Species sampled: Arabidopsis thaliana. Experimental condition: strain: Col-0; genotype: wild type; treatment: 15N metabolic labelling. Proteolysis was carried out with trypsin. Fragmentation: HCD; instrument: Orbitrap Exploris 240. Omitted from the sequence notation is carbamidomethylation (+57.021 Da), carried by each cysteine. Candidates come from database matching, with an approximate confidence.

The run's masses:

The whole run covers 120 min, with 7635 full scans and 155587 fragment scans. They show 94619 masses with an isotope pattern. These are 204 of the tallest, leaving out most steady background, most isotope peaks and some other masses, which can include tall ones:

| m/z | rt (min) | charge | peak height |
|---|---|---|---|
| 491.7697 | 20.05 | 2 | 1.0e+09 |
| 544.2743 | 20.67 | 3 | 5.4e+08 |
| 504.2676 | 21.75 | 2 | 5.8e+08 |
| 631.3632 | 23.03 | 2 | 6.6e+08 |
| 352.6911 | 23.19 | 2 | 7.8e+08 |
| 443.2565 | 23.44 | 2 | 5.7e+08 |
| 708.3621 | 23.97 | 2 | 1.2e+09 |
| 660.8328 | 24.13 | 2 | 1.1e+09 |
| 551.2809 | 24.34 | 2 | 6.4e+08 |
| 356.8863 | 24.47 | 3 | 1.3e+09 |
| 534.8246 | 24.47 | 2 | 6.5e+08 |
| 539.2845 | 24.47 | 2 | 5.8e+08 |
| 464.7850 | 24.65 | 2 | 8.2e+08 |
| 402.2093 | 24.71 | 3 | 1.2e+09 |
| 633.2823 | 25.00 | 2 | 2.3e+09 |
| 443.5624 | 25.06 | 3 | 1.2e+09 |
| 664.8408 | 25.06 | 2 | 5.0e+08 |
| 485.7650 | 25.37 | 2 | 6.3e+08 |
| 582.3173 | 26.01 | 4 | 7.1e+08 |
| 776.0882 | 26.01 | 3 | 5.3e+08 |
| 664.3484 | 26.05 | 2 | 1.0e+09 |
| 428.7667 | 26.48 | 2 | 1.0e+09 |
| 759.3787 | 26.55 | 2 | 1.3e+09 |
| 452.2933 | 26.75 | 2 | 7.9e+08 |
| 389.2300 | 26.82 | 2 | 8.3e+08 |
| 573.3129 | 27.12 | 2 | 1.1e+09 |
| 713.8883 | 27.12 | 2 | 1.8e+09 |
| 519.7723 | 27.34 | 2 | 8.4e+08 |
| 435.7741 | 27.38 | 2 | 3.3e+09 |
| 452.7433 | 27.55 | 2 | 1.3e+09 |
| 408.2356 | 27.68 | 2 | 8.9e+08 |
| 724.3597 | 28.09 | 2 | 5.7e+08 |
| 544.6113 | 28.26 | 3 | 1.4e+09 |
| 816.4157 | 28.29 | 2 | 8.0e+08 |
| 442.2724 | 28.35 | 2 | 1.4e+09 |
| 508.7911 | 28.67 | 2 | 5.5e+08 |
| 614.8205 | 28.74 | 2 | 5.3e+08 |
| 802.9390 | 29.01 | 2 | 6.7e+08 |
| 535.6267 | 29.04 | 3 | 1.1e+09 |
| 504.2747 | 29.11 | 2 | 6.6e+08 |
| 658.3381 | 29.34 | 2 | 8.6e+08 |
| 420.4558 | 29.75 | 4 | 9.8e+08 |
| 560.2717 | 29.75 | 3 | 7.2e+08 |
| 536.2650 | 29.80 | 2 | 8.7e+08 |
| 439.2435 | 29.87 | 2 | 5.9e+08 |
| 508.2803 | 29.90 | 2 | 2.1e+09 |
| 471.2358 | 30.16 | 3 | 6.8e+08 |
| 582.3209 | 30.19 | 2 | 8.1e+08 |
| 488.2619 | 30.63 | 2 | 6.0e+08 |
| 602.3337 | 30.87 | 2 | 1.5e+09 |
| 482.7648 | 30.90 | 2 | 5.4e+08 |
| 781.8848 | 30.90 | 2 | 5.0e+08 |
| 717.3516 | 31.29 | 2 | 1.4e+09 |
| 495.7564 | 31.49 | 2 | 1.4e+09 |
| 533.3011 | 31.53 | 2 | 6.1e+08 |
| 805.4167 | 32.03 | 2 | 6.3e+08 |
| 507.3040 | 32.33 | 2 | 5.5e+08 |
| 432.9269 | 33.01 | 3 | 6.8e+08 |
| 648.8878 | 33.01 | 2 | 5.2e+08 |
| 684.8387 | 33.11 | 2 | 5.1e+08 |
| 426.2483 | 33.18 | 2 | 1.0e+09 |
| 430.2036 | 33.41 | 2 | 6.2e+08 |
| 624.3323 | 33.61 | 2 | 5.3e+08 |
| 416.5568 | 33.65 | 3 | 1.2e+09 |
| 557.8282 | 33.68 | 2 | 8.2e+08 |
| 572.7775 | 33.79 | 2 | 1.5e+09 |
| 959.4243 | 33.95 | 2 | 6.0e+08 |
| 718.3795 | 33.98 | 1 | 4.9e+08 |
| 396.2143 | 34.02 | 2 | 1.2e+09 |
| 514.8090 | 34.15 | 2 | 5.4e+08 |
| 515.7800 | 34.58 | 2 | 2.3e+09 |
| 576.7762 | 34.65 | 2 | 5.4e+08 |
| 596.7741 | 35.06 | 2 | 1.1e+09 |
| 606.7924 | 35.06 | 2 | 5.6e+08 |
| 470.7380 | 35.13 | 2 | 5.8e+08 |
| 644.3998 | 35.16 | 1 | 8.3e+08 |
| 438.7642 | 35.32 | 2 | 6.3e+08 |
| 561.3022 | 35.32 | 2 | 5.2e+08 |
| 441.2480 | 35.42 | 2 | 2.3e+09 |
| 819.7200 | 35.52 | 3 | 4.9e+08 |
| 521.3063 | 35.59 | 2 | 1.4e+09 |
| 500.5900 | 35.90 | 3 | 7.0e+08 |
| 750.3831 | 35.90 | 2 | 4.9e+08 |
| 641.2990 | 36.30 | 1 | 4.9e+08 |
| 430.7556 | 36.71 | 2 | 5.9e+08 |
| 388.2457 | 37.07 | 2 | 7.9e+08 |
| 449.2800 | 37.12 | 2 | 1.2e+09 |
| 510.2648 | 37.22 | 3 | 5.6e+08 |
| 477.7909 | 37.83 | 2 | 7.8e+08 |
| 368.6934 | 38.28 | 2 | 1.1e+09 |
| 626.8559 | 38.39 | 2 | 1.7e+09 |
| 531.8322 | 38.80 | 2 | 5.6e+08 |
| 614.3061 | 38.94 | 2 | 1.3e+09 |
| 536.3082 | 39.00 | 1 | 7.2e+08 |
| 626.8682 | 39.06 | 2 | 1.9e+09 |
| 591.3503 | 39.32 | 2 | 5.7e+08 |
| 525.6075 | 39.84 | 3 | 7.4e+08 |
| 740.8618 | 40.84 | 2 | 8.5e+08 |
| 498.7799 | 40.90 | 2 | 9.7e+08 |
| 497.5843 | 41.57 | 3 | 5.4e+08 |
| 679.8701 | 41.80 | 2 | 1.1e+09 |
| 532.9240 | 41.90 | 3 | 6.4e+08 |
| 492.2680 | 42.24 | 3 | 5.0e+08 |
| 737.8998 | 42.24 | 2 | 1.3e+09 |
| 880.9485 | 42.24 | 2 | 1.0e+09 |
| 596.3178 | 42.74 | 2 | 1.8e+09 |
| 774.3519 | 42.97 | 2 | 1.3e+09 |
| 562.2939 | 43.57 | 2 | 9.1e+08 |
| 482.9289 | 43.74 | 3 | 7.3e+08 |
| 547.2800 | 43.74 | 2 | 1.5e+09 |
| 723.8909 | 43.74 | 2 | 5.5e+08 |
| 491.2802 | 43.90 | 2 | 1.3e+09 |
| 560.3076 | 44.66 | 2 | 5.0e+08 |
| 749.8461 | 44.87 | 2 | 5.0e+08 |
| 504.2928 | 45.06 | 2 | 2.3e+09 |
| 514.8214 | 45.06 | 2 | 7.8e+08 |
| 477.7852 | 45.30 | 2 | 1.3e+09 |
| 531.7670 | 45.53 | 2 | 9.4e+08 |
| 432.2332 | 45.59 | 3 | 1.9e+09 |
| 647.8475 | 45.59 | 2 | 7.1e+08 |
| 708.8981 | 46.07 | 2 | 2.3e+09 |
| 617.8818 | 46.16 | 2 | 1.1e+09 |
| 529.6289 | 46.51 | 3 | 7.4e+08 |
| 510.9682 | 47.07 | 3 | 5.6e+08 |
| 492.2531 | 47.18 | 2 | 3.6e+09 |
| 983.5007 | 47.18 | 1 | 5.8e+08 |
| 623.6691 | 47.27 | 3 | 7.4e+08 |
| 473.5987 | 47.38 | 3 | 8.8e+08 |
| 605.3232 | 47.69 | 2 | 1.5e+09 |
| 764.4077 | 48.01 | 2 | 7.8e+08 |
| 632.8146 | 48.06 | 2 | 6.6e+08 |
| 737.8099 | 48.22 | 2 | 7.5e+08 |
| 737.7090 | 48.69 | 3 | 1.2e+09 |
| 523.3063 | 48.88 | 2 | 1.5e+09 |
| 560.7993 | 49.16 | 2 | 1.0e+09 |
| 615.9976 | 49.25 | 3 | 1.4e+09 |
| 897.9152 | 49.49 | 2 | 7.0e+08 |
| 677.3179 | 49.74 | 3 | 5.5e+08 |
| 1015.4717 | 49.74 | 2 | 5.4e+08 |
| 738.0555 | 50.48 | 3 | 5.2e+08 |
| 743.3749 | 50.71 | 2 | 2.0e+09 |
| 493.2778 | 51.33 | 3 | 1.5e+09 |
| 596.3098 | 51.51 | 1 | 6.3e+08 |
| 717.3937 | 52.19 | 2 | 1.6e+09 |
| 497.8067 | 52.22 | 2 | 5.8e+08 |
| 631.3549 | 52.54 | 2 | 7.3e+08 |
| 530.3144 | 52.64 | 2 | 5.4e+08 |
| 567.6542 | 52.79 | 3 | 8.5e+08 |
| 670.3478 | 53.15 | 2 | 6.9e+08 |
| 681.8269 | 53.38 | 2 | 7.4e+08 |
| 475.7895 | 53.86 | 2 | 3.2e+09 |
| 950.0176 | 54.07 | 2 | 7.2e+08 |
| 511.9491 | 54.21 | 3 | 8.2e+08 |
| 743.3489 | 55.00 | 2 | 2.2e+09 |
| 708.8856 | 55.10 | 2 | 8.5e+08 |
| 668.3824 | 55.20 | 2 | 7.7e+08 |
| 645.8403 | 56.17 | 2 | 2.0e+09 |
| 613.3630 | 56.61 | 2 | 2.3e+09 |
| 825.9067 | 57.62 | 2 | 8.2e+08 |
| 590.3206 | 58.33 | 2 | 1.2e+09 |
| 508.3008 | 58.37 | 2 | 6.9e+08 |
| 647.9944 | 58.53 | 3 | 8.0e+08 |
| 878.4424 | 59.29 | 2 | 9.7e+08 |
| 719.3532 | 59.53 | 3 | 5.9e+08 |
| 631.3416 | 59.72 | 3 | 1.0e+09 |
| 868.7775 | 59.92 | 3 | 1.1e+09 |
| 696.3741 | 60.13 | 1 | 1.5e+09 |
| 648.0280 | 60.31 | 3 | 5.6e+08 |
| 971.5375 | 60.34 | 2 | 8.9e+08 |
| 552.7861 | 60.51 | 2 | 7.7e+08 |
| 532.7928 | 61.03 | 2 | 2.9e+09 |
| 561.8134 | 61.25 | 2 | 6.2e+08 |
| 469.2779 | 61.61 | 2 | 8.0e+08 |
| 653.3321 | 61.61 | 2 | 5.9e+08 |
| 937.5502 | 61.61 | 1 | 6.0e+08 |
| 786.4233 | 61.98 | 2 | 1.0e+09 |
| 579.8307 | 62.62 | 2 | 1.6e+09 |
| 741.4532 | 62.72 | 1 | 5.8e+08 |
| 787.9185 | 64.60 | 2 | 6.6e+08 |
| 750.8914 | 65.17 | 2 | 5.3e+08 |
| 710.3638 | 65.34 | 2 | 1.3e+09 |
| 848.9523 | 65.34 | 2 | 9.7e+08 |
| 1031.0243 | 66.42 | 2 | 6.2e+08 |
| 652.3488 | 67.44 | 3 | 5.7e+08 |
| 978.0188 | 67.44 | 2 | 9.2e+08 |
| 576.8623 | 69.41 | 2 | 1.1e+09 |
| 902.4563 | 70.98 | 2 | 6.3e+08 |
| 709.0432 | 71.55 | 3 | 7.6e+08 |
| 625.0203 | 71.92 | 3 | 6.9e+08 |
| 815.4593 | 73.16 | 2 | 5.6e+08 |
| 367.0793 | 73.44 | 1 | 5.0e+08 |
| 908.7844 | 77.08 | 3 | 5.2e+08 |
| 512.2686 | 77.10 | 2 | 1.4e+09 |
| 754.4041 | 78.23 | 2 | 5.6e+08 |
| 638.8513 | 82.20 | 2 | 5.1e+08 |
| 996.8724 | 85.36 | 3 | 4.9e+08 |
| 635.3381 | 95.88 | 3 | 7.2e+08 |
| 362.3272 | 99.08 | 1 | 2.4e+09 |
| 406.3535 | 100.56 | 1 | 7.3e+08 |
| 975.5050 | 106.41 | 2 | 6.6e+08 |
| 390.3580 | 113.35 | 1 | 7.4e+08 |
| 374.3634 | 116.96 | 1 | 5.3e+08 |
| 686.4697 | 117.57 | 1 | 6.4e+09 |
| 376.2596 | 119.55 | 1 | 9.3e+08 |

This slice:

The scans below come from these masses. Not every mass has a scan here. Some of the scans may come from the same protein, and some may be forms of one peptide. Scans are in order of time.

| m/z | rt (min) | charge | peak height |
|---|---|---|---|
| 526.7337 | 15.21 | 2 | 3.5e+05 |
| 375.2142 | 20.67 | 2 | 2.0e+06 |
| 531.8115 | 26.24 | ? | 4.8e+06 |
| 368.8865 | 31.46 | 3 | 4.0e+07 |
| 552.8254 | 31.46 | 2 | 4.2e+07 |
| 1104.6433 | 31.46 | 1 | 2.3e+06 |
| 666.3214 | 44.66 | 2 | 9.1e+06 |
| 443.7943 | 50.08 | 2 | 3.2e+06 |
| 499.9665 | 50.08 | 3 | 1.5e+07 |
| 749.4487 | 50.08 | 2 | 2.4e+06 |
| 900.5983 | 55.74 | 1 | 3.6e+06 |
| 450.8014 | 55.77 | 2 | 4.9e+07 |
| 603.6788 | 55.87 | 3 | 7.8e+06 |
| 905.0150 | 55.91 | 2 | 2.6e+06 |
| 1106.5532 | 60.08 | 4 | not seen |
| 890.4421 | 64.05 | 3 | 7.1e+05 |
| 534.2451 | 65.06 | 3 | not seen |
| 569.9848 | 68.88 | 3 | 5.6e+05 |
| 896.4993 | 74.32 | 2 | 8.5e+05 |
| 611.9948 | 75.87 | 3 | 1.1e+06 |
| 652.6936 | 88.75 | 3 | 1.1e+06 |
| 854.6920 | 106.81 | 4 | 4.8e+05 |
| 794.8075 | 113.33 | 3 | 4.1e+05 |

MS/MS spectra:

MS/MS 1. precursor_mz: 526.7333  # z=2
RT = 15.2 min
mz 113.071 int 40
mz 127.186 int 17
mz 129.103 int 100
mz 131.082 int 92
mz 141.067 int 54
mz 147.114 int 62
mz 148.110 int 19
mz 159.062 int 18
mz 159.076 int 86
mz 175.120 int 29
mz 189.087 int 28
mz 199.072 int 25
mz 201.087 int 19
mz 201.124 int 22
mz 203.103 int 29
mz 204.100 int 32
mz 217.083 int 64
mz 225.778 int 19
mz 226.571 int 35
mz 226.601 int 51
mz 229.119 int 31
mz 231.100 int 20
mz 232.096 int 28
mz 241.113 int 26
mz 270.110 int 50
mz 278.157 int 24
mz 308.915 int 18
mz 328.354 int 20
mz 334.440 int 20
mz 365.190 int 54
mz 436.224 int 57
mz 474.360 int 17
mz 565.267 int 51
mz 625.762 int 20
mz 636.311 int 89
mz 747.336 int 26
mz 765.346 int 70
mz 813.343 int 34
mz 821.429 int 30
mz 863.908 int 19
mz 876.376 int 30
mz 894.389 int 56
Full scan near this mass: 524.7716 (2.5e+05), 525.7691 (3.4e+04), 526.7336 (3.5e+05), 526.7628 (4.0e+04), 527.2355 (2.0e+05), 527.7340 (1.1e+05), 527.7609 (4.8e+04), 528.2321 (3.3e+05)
Peak identities:
147.114  y1 +K
278.157  y2 +M
365.190  y3 +S
436.224  y4 +A
565.267  y5 +E
636.311  y6 +A
765.346  y7 +E
894.389  y8 +E
159.076  b2 +AS
129.103  y1-H2O
747.336  y7-H2O
876.376  y8-H2O
141.067  b2-H2O
270.110  b3-H2O
131.082  a2
189.087  SE-CO internal
199.072  SE-H2O internal
201.087  EA internal
217.083  SE internal
Plausible peptides:
- ASEEAEASMK (99%)

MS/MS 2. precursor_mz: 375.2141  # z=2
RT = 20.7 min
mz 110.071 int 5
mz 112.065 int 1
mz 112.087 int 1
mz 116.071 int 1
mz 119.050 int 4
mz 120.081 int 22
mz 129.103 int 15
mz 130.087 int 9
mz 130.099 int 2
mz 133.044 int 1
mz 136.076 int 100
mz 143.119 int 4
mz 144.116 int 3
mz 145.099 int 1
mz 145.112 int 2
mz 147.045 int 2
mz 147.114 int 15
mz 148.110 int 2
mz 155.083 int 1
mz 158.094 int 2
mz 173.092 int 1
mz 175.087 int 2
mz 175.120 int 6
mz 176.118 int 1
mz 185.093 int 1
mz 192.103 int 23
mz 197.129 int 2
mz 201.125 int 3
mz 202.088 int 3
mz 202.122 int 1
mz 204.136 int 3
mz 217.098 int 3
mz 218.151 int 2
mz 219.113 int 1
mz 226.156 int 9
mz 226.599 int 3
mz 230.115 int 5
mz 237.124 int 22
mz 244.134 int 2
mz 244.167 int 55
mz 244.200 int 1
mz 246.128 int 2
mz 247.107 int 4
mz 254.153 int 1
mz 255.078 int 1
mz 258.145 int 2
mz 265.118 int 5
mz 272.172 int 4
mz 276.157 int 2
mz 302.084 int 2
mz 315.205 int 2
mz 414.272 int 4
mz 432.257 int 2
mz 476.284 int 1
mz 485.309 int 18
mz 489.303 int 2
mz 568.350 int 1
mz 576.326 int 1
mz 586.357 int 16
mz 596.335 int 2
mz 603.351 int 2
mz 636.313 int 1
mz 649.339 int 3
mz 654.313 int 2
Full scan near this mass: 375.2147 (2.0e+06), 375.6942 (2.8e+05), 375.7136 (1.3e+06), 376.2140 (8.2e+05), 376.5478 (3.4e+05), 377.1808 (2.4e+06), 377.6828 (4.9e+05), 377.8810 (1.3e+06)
Peak identities:
147.114  y1 +K
244.167  y2 +P
414.272  y4 +GL
485.309  y5 +A
586.357  y6 +T
265.118  b2 +YT
129.103  y1-H2O
130.087  y1-NH3
226.156  y2-H2O
568.350  y6-H2O
247.107  b2-H2O
237.124  a2
145.099  TA-CO internal
155.083  TA-H2O internal
173.092  TA internal
230.115  TAG internal
136.076  imm. Y
Plausible peptides:
- YTAGLPK (99%)

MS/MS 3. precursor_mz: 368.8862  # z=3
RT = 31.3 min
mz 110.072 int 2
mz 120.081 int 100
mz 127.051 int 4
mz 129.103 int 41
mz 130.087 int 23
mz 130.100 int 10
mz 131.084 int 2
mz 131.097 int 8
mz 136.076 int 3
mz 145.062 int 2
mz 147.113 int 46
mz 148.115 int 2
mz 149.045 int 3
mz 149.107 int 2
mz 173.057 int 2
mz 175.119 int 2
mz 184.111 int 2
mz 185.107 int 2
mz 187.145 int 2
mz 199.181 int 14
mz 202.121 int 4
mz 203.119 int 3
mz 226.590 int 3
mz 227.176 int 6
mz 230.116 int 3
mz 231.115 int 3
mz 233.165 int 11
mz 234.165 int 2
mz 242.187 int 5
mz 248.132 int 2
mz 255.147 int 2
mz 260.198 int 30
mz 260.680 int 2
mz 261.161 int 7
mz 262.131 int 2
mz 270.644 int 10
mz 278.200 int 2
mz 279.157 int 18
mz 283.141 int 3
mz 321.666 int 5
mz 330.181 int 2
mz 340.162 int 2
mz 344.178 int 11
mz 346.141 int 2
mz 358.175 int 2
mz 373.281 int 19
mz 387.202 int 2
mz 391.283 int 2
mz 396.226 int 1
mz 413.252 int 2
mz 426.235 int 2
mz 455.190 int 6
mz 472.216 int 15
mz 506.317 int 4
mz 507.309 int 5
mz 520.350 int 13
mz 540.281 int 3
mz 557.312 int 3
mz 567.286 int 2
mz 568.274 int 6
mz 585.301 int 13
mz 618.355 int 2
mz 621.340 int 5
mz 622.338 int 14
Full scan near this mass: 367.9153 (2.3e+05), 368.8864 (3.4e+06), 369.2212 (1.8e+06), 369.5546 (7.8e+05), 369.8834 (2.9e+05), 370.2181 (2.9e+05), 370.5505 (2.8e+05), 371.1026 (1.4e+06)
Peak identities:
147.113  y1 +K
260.198  y2 +L
373.281  y3 +I
187.145  y3(2+)
520.350  y4 +F
260.680  y4(2+)
173.057  b2 +GD
358.175  b4 +KG
472.216  b5 +N
585.301  b6 +L
129.103  y1-H2O
130.087  y1-NH3
242.187  y2-H2O
283.141  b3-H2O
340.162  b4-H2O
455.190  b5-NH3
567.286  b6-H2O
568.274  b6-NH3
145.062  a2
330.181  a4
199.181  IL-CO internal
227.176  IL internal
233.165  LF-CO internal
261.161  LF internal
413.252  KGNL internal
120.081  imm. F
148.115  y1 M+1
Plausible peptides:
- GDKGNLFILK (99%)

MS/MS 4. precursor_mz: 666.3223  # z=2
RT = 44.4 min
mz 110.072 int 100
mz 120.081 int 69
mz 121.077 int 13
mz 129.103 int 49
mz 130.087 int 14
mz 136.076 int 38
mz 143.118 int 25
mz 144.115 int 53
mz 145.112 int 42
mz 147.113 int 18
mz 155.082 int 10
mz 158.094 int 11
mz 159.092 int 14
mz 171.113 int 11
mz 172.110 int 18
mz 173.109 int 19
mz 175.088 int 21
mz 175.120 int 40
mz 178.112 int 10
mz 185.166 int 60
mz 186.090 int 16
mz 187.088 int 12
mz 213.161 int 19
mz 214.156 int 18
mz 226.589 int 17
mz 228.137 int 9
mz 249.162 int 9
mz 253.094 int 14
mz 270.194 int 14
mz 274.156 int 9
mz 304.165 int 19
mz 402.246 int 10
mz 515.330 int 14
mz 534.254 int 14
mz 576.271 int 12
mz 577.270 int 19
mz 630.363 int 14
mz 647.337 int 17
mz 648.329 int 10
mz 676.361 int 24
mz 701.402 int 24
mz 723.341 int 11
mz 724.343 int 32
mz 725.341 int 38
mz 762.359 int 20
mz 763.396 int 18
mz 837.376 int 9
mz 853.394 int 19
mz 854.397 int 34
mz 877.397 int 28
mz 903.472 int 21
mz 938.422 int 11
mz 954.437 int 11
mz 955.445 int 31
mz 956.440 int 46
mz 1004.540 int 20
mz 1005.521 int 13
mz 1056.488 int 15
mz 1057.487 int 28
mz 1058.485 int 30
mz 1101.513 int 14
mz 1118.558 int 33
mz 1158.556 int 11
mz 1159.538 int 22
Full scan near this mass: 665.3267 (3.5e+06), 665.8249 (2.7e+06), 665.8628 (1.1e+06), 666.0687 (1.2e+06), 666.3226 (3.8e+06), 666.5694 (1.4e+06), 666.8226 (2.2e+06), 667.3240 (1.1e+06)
Peak identities: none made
Plausible peptides: no confident match

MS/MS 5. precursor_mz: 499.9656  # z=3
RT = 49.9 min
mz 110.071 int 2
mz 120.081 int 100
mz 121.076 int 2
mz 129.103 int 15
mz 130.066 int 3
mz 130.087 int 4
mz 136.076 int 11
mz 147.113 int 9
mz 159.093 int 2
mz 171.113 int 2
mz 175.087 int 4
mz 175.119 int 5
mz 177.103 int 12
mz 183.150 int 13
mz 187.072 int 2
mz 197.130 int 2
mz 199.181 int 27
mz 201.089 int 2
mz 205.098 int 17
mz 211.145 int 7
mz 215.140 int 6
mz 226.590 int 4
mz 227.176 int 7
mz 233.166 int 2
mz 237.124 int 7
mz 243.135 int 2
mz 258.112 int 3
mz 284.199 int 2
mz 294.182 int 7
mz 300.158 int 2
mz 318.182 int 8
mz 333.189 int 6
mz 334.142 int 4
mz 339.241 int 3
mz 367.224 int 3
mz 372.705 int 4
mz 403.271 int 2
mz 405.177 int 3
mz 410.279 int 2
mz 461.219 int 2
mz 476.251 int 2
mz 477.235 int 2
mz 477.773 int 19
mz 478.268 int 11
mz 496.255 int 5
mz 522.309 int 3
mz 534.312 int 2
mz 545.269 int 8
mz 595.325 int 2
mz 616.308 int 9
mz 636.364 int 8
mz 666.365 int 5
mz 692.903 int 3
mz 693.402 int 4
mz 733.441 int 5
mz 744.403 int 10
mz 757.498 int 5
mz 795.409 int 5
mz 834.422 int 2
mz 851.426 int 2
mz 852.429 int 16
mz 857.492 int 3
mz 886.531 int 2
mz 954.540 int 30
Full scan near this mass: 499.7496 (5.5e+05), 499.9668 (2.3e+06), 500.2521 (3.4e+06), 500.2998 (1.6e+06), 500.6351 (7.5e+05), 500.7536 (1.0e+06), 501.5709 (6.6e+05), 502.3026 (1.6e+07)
Peak identities:
175.119  y1 +R
333.189  y3 +SA
545.269  y5 +PD
616.308  y6 +A
744.403  y7 +K
372.705  y7(2+)
857.492  y8 +I
954.540  y9 +P
477.773  y9(2+)
534.312  y10(2+) +I
636.364  y12(2+) +GF
692.903  y13(2+) +L
227.176  b2 +IL
284.199  b3 +G
199.181  a2
171.113  LG internal
177.103  GF-CO internal
183.150  IP-CO internal
205.098  GF internal
211.145  IP internal
318.182  LGF internal
339.241  PIK internal
410.279  PIKA internal
120.081  imm. F
693.402  y13(2+) M+1
Plausible peptides:
- ILGFIPIKAPDSAR (99%)

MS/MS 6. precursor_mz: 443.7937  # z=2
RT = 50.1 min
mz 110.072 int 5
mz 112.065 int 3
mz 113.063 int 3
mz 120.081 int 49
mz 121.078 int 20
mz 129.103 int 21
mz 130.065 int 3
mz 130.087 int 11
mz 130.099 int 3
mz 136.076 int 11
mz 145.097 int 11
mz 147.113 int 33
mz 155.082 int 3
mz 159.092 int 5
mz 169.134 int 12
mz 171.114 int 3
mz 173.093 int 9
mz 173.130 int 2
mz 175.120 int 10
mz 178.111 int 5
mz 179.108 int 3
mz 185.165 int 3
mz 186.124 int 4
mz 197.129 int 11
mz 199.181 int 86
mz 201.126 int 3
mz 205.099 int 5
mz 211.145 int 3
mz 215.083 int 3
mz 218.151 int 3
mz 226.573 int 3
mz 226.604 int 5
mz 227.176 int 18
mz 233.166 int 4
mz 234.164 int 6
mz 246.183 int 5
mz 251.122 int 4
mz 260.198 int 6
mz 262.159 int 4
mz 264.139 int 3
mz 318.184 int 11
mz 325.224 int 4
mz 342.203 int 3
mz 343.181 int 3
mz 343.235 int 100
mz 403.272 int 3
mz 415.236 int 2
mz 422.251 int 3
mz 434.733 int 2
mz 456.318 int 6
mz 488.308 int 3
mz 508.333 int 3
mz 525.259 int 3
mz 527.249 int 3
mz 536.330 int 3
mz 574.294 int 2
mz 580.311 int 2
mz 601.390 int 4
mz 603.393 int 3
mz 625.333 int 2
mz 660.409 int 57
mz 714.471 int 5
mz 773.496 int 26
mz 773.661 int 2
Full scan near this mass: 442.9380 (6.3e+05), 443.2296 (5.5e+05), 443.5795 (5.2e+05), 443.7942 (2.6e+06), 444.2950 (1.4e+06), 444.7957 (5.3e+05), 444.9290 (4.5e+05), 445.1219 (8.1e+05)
Peak identities:
147.113  y1 +K
246.183  y2 +V
343.235  y3 +P
456.318  y4 +I
603.393  y5 +F
660.409  y6 +G
773.496  y7 +L
227.176  b2 +IL
129.103  y1-H2O
130.087  y1-NH3
325.224  y3-H2O
199.181  a2
169.134  PV-CO internal
171.114  LG internal
197.129  PV internal
205.099  GF internal
211.145  IP internal
318.184  LGF internal
415.236  GFIP internal
120.081  imm. F
Plausible peptides:
- ILGFIPVK (99%)

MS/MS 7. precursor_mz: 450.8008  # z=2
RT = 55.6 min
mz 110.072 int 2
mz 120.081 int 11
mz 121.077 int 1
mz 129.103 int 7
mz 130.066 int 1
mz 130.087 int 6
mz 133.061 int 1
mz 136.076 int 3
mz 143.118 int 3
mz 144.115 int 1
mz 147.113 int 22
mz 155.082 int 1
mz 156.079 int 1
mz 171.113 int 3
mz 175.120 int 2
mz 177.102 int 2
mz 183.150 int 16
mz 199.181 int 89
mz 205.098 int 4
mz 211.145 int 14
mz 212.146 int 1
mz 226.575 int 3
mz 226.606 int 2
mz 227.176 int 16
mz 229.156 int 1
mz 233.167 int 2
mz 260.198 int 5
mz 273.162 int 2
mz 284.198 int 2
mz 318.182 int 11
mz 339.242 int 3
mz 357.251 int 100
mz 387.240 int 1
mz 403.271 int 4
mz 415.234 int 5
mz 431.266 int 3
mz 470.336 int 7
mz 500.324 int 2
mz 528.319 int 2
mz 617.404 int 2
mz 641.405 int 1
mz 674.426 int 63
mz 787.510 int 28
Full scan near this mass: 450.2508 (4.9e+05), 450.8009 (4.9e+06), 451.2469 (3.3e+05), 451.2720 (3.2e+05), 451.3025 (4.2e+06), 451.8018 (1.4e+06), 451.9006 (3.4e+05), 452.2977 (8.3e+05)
Against scan 5, this peptide measures about 597.29 Da lighter. The peaks in common include scan 5's b2 and b3. Moved by the same mass: scan 5's y7 to 147.113 (y1 here), y8 to 260.198 (y2 here), y9 to 357.251 (y3 here).
Peak identities:
147.113  y1 +K
260.198  y2 +I
357.251  y3 +P
470.336  y4 +I
617.404  y5 +F
674.426  y6 +G
787.510  y7 +L
227.176  b2 +IL
284.198  b3 +G
431.266  b4 +F
641.405  b6 +IP
129.103  y1-H2O
130.087  y1-NH3
339.242  y3-H2O
199.181  a2
403.271  a4
143.118  LG-CO internal
171.113  LG internal
177.102  GF-CO internal
183.150  IP-CO internal
205.098  GF internal
211.145  IP internal
318.182  LGF internal
415.234  GFIP internal
120.081  imm. F
212.146  IP internal M+1
Plausible peptides:
- ILGFIPIK (99%)

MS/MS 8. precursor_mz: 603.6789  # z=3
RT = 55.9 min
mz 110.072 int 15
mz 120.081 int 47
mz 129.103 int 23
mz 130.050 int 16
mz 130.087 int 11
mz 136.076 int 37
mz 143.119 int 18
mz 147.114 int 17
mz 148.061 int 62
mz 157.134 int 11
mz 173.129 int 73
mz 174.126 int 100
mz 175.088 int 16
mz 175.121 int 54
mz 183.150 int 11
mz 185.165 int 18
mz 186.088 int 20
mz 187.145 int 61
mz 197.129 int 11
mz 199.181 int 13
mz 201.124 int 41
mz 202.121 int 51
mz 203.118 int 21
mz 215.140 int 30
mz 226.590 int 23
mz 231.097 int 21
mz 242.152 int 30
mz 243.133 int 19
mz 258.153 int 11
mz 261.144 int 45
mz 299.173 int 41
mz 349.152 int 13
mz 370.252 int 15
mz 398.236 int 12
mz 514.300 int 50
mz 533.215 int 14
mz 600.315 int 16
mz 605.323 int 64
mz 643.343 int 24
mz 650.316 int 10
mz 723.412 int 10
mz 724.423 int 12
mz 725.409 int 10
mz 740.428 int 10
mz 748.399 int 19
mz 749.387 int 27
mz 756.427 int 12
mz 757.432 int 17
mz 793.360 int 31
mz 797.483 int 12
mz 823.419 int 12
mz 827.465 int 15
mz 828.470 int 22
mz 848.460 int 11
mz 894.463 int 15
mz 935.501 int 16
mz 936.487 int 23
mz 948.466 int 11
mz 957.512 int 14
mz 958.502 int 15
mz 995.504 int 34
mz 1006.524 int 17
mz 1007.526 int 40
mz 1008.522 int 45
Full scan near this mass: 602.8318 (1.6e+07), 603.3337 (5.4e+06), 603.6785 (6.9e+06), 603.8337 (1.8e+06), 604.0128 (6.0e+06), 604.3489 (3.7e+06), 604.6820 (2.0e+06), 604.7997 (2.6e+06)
Peak identities:
175.121  y1 +R
514.300  y4 +PLE
643.343  y5 +E
756.427  y6 +I
827.465  y7 +A
242.152  b2 +QL
370.252  b3 +K
740.428  b6 +QEL
723.412  b6-NH3
Plausible peptides:
- QLKQELLEAIEPLER (90%)

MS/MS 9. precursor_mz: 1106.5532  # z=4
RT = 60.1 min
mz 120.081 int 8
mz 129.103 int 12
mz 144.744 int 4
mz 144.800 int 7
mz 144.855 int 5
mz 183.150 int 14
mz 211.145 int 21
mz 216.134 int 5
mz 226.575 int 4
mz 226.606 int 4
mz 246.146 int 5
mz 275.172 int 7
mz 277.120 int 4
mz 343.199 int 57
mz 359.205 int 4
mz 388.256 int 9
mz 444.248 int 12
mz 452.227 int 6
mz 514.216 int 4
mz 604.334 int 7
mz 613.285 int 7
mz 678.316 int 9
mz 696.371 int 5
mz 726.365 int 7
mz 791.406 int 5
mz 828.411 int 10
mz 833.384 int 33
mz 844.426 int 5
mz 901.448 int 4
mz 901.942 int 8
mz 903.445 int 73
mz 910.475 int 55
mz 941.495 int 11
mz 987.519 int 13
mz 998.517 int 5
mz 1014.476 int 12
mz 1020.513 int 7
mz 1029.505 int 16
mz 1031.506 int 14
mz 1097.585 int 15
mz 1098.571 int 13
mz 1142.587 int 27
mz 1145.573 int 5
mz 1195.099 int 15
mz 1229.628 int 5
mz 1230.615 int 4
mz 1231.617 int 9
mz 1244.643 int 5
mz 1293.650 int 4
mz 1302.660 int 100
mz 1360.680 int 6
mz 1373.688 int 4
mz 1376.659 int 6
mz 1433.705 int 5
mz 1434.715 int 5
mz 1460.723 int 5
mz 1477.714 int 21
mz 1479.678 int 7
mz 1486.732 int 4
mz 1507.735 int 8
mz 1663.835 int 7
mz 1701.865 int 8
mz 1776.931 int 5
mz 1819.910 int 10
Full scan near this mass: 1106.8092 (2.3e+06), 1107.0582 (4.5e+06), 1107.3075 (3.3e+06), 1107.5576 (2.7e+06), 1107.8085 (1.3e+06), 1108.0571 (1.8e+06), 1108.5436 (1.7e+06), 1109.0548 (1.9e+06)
Peak identities:
275.172  y2 +VR[+0.9840]
388.256  y3 +L
1097.585  y20(2+)
211.145  b2 +IP
1031.506  b9
1029.505  b17(2+)
183.150  a2
120.081  imm. F
Plausible peptides:
- IPTMWGPFTAYCYRSILDGIEHIAMVKGEIGDGQDILVR[+0.9840] (35%)

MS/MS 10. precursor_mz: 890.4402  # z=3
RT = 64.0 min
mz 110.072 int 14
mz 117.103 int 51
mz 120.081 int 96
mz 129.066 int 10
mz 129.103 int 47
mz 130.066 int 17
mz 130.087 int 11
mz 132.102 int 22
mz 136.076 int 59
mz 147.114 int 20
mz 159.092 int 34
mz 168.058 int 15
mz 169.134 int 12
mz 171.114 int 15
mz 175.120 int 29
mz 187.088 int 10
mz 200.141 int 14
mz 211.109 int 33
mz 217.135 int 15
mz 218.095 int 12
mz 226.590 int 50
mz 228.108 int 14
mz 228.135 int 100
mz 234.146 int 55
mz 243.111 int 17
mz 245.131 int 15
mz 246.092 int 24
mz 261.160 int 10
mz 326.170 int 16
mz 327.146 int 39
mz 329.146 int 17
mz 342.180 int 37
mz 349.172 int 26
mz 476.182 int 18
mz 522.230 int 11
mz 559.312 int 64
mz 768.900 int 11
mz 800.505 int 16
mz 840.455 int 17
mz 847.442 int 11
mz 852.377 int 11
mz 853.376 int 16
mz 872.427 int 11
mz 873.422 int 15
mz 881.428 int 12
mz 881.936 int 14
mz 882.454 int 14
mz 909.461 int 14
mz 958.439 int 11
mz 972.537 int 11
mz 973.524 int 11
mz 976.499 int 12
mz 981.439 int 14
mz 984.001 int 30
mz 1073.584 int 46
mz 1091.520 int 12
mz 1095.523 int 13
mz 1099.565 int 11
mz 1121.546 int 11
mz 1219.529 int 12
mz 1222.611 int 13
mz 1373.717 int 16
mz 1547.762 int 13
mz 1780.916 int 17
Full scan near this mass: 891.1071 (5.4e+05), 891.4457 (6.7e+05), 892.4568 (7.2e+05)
Peak identities:
147.114  y1 +K
234.146  y2 +S
349.172  y3 +N[+0.9840]
559.312  y5 +PL
972.537  y9
1073.584  y10 +T
1373.717  y13 +NSV
768.900  y14(2+) +Y
1780.916  y16 +PF
984.001  y17(2+) +W
228.135  b2 +VQ
342.180  b3 +N
129.103  y1-H2O
130.087  y1-NH3
882.454  y16-NH3(2+)
211.109  b2-NH3
1095.523  b19-H2O(2+)
200.141  a2
217.135  PF-CO internal
218.095  NM-CO internal
243.111  QN internal
245.131  PF internal
246.092  NM internal
326.170  PLN[+0.9840] internal
476.182  NMET internal
120.081  imm. F
136.076  imm. Y
159.092  imm. W
Plausible peptides:
- VQNMETWPFYNSVTGDIKPLN[+0.9840]SK (99%)

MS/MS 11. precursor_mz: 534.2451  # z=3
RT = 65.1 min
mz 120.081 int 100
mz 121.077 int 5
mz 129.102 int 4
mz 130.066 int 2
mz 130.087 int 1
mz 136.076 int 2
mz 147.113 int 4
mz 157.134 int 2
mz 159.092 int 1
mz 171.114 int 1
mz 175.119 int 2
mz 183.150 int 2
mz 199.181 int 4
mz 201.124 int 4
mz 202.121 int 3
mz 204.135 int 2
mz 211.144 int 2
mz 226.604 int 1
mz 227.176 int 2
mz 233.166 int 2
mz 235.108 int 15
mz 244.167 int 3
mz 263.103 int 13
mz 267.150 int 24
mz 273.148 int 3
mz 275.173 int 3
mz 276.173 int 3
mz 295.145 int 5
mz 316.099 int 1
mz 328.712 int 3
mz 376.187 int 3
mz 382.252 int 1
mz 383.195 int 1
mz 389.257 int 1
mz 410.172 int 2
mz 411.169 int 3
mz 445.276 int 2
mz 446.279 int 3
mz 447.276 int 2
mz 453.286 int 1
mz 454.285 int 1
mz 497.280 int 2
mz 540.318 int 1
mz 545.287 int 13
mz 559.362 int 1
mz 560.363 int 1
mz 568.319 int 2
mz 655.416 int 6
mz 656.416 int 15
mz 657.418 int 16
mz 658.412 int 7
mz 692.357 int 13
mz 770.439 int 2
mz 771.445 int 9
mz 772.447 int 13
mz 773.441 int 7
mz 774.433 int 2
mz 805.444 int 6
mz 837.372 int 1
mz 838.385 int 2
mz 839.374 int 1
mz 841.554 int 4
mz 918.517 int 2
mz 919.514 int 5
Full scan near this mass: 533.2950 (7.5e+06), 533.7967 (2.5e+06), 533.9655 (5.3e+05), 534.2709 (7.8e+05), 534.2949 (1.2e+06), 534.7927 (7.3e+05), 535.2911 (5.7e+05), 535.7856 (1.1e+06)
Peak identities: none made
Plausible peptides: unassigned
A peptide near this m/z would explain some peaks: FFDPLGLAGK, charge 2, m/z 532.79; its peaks: y1 147.113, y2 204.135, y3 275.173, b2 295.145, b3 410.172, y5 445.276, y7 655.416, y8 770.439

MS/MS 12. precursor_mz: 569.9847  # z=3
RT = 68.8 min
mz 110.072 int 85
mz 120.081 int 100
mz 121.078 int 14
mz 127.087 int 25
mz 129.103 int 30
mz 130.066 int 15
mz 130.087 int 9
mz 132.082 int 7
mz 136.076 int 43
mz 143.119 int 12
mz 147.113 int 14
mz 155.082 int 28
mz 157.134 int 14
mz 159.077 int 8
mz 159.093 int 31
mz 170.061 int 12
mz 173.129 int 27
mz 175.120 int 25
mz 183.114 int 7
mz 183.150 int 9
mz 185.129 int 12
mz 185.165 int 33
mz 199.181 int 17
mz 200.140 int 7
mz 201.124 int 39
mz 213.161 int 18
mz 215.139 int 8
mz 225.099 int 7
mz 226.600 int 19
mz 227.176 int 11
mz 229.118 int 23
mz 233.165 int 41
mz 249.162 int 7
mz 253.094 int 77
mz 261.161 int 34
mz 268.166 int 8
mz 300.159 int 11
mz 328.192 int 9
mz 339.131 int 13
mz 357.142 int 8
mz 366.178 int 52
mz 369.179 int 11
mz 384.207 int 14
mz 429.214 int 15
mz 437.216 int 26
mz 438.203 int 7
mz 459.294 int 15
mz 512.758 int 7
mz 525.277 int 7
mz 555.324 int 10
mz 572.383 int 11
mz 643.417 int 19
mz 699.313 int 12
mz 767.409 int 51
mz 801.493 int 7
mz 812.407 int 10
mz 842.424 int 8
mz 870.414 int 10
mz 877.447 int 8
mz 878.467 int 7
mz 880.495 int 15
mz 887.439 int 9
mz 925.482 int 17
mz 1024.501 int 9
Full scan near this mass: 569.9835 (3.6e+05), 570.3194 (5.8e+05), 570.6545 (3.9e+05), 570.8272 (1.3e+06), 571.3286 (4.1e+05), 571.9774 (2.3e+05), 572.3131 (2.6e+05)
Peak identities:
147.113  y1 +K
459.294  y4 +LQA
572.383  y5 +I
643.417  y6 +A
801.493  y8 +SA
429.214  b3 +WEL
129.103  y1-H2O
130.087  y1-NH3
200.140  y2-H2O
201.124  y2-NH3
136.076  imm. Y
159.093  imm. W
Plausible peptides:
- WELIYTTSAAILQAK (90%)

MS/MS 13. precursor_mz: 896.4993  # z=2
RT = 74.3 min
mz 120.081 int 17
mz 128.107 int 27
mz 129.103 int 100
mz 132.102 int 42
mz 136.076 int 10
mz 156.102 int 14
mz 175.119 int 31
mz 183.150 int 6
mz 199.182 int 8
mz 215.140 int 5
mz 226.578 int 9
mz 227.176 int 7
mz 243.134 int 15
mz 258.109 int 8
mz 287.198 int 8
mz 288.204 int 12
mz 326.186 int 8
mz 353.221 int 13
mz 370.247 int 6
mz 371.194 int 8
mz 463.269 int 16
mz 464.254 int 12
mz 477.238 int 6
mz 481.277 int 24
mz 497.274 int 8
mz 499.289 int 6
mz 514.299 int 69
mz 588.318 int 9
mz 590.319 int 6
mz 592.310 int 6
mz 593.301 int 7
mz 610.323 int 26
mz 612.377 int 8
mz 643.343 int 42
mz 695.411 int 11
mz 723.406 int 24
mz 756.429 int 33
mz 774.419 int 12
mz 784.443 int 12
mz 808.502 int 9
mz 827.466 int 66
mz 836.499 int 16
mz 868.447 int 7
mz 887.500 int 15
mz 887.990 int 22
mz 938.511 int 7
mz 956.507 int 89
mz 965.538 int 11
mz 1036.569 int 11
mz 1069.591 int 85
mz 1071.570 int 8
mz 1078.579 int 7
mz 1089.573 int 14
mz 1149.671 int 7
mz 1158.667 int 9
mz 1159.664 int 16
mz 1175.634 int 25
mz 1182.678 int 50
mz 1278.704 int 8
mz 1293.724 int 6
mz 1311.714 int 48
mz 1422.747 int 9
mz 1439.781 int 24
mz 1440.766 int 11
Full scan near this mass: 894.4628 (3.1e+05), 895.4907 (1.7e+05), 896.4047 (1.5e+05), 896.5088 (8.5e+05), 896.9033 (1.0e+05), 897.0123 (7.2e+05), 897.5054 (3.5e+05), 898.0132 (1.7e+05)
Against scan 8, the neutral mass is about 17.03 Da lighter. Recurring here: scan 8's y1, y4, y5, y6 and y7. Moved by the same mass: that scan's b3 to 353.221, b6 to 723.406.
Peak identities:
175.119  y1 +R
514.299  y4 +PLE
643.343  y5 +E
756.429  y6 +I
827.466  y7 +A
956.507  y8 +E
1069.591  y9 +L
1182.678  y10 +L
1311.714  y11 +E
1439.781  y12 +Q
784.443  y13(2+) +K
353.221  b3 +[-17.0265]-QLK
481.277  b4 +Q
610.323  b5 +E
723.406  b6 +L
836.499  b7 +L
965.538  b8 +E
1036.569  b9 +A
1149.671  b10 +I
1278.704  b11 +E
497.274  y4-NH3
938.511  y8-H2O
1293.724  y11-H2O
1422.747  y12-NH3
463.269  b4-H2O
464.254  b4-NH3
592.310  b5-H2O
593.301  b5-NH3
695.411  a6
808.502  a7
887.500  p-H2O(2+)
887.990  p-NH3(2+)
199.182  LL-CO internal
215.140  EL-CO internal
227.176  LL internal
243.134  EL internal
258.109  QE internal
370.247  LKQ internal
371.194  QEL internal
499.289  LKQE internal
Plausible peptides:
- [-17.0265]-QLKQELLEAIEPLER (99%)

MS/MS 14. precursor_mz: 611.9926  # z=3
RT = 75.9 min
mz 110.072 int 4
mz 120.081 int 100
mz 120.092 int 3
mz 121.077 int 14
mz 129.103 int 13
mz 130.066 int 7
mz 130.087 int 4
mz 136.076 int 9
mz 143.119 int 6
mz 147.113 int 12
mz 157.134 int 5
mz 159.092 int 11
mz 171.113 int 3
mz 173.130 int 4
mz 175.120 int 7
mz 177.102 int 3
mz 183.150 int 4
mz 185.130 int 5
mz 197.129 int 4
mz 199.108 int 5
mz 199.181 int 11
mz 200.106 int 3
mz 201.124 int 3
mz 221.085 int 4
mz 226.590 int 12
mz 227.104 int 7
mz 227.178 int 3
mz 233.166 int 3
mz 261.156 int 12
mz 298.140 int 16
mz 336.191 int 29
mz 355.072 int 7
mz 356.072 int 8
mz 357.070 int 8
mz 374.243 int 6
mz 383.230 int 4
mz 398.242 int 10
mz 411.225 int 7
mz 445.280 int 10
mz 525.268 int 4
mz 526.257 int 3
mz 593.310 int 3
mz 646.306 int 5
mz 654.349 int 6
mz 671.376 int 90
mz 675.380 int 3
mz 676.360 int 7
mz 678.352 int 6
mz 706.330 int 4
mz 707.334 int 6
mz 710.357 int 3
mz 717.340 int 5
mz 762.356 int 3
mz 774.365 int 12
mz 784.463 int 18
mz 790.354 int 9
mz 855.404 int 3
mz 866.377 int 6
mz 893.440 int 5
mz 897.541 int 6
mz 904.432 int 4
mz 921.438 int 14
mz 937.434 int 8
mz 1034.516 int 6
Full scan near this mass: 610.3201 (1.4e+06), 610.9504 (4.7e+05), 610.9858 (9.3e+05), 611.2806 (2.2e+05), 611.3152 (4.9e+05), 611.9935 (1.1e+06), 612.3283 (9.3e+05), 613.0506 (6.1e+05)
Peak identities:
175.120  y1 +R
671.376  y6
336.191  y6(2+)
921.438  b8
1034.516  b9 +L
654.349  y6-NH3
525.268  b5-H2O
526.257  b5-NH3
893.440  a8
136.076  imm. Y
Plausible peptides:
- ASRDLQYSLEPQLASR (50%)

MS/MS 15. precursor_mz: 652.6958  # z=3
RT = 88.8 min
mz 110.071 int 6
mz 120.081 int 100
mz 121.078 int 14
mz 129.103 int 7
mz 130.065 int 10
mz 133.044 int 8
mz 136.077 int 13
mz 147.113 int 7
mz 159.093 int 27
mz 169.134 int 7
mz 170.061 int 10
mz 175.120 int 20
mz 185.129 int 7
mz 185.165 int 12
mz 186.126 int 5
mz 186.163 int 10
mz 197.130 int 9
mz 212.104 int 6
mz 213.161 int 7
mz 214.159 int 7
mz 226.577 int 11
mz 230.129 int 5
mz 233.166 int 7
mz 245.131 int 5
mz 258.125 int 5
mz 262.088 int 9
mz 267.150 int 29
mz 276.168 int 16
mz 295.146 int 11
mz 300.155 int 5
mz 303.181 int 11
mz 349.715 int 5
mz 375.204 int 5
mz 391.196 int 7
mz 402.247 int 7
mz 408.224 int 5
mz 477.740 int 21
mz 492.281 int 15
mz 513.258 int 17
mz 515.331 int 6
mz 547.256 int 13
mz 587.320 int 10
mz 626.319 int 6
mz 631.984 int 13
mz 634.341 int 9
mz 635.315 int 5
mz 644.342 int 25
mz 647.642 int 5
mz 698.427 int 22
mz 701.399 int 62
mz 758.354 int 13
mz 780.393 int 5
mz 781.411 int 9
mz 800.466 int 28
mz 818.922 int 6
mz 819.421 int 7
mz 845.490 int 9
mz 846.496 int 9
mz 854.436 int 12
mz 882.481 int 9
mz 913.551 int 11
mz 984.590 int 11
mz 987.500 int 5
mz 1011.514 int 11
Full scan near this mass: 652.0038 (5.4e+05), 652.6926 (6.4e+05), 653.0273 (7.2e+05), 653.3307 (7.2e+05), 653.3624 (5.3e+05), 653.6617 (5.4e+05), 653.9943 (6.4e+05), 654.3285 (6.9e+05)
Peak identities:
175.120  y1 +R
303.181  y3 +GA
402.247  y4 +V
515.331  y5 +L
701.399  y7 +GE
800.466  y8 +V
913.551  y9 +L
984.590  y10 +A
262.088  b2 +M[+15.9949]N
547.256  b5 +TIA
758.354  b7 +PN
300.155  GEL internal
Plausible peptides:
- M[+15.9949]NTIAPNLTALVGELVGAR (99%)

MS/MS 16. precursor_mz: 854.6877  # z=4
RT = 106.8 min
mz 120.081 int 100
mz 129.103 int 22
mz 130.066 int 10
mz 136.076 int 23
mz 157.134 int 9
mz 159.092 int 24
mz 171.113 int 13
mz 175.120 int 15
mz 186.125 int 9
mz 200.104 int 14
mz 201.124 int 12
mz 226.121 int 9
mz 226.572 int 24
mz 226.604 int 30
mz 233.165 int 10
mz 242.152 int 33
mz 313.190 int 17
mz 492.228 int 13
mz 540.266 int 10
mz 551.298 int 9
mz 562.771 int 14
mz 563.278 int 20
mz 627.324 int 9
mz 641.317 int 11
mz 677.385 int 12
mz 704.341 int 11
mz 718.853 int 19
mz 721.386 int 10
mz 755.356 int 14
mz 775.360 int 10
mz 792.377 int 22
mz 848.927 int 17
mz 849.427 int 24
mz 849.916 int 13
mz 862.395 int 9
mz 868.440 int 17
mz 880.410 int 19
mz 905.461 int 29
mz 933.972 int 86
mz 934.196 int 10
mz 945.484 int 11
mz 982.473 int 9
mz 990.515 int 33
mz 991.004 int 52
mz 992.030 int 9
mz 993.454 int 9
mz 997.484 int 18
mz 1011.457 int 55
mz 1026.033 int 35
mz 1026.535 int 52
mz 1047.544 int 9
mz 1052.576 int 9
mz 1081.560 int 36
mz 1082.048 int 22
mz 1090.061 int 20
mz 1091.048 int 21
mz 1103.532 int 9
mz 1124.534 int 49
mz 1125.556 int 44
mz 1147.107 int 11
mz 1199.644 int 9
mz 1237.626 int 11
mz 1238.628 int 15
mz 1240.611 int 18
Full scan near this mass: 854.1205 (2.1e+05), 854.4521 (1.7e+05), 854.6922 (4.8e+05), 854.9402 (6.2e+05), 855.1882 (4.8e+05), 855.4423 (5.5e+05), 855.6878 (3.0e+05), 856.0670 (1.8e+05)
Peak identities:
175.120  y1 +R
540.266  y4 +YAM
641.317  y5 +T
755.356  y6 +N
868.440  y7 +L
997.484  y8 +E
1240.611  y10 +DK
792.377  y13(2+) +DDL
848.927  y14(2+) +L
905.461  y15(2+) +L
933.972  y16(2+) +G
990.515  y17(2+) +I
1026.033  y18(2+) +A
1090.061  y19(2+) +Q
880.410  b8
1011.457  b9 +M
1124.534  b10 +I
562.771  b10(2+)
1237.626  b11 +I
1081.560  y19-NH3(2+)
862.395  b8-H2O
171.113  IG internal
200.104  QA internal
242.152  IQ internal
313.190  IQA internal
120.081  imm. F
136.076  imm. Y
849.427  y14(2+) M+1
1026.535  y18(2+) M+1
1238.628  b11 M+1
Plausible peptides:
- FSSDKVDTMIIQAIGLLDDLDKELNTYAMR (99%)

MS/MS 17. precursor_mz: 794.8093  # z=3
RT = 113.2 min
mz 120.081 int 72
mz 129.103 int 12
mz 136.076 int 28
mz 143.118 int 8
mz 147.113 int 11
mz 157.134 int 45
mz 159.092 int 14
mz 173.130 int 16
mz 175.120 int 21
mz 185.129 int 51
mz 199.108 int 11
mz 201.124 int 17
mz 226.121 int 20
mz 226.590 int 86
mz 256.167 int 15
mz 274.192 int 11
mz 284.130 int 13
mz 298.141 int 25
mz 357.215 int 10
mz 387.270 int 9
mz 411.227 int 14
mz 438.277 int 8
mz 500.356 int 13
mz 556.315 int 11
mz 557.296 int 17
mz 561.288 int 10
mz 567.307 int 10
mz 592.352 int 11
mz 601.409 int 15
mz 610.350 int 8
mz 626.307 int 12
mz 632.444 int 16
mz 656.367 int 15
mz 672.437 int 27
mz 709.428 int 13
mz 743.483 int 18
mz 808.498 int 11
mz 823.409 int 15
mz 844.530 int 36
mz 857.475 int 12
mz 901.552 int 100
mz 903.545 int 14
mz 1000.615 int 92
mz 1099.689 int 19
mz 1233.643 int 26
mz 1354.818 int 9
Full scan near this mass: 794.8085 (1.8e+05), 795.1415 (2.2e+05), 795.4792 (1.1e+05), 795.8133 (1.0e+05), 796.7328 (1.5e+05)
Peak identities:
175.120  y1 +R
274.192  y2 +V
387.270  y3 +L
500.356  y4 +I
601.409  y5 +T
672.437  y6 +A
743.483  y7 +A
844.530  y8 +T
901.552  y9 +G
1000.615  y10 +V
1099.689  y11 +V
185.129  b2 +AL
256.167  b3 +A
557.296  b6 +ETA
656.367  b7 +V
592.352  y12-NH3(2+)
157.134  a2
173.130  SI-CO internal
201.124  SI internal
357.215  IAAT internal
Plausible peptides:
- ALAETAVSIAIAATVVGTAATILVR (99%)

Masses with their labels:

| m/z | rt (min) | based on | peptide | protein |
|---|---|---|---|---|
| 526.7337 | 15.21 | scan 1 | ASEEAEASMK | AT3G45050 protein (B9DG54) |
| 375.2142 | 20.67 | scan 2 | YTAGLPK | AT3G45050 protein (B9DG54) |
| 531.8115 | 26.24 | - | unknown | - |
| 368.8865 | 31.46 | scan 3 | GDKGNLFILK | PAP4 |
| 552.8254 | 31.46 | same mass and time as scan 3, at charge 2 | GDKGNLFILK | PAP4 |
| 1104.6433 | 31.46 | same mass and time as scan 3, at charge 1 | GDKGNLFILK | PAP4 |
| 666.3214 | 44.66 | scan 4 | unknown | - |
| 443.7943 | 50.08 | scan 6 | ILGFIPVK | a variant or close relative of PAP4 |
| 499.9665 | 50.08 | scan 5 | ILGFIPIKAPDSAR | PAP4 |
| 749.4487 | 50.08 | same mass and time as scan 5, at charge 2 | ILGFIPIKAPDSAR | PAP4 |
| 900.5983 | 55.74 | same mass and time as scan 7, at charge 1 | ILGFIPIK | PAP4 |
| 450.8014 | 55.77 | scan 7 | ILGFIPIK | PAP4 |
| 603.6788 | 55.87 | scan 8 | QLKQELLEAIEPLER | PAP4 |
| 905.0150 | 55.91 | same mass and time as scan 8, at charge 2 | QLKQELLEAIEPLER | PAP4 |
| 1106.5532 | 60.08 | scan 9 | IPTMWGPFTAYCYRSILDGIEHIAMVKGEIGDGQDILVR[+0.9840] (only a guess) | RIBA1, if the peptide is right |
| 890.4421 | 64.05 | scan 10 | VQNMETWPFYNSVTGDIKPLN[+0.9840]SK | PAP4 |
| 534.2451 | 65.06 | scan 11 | unknown | - |
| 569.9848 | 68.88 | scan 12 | WELIYTTSAAILQAK | a variant or close relative of PAP4 |
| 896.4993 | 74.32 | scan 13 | [-17.0265]-QLKQELLEAIEPLER | PAP4 |
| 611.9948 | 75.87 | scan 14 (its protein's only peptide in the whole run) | ASRDLQYSLEPQLASR (only a guess) | Uncharacterized protein (A0A654FX72), if the peptide is right (rests on one peptide) |
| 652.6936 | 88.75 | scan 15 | M[+15.9949]NTIAPNLTALVGELVGAR | NOP5-2 (or a close relative) |
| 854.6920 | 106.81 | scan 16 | FSSDKVDTMIIQAIGLLDDLDKELNTYAMR | NOP5-2 (or a close relative) |
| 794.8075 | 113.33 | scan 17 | ALAETAVSIAIAATVVGTAATILVR | AT3G45050 protein (B9DG54) |

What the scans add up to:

- Scans 1, 2 and 17: 3 peptides of AT3G45050 protein (At3g45050, B9DG54). These scans cover residues 46-70, 75-84 and 127-133 of its 158 residues.
- Scans 3, 5, 6, 7, 8, 10, 12 and 13: 7 peptides of Probable plastid-lipid-associated protein 4, chloroplastic (PAP4, Q9LU85) or of its close relatives.
- Scans 15 and 16: 2 peptides of Probable nucleolar protein 5-2 (NOP5-2, Q9MAB3). These scans cover residues 152-181 and 278-296 of its 533 residues. Each could also come from a close relative.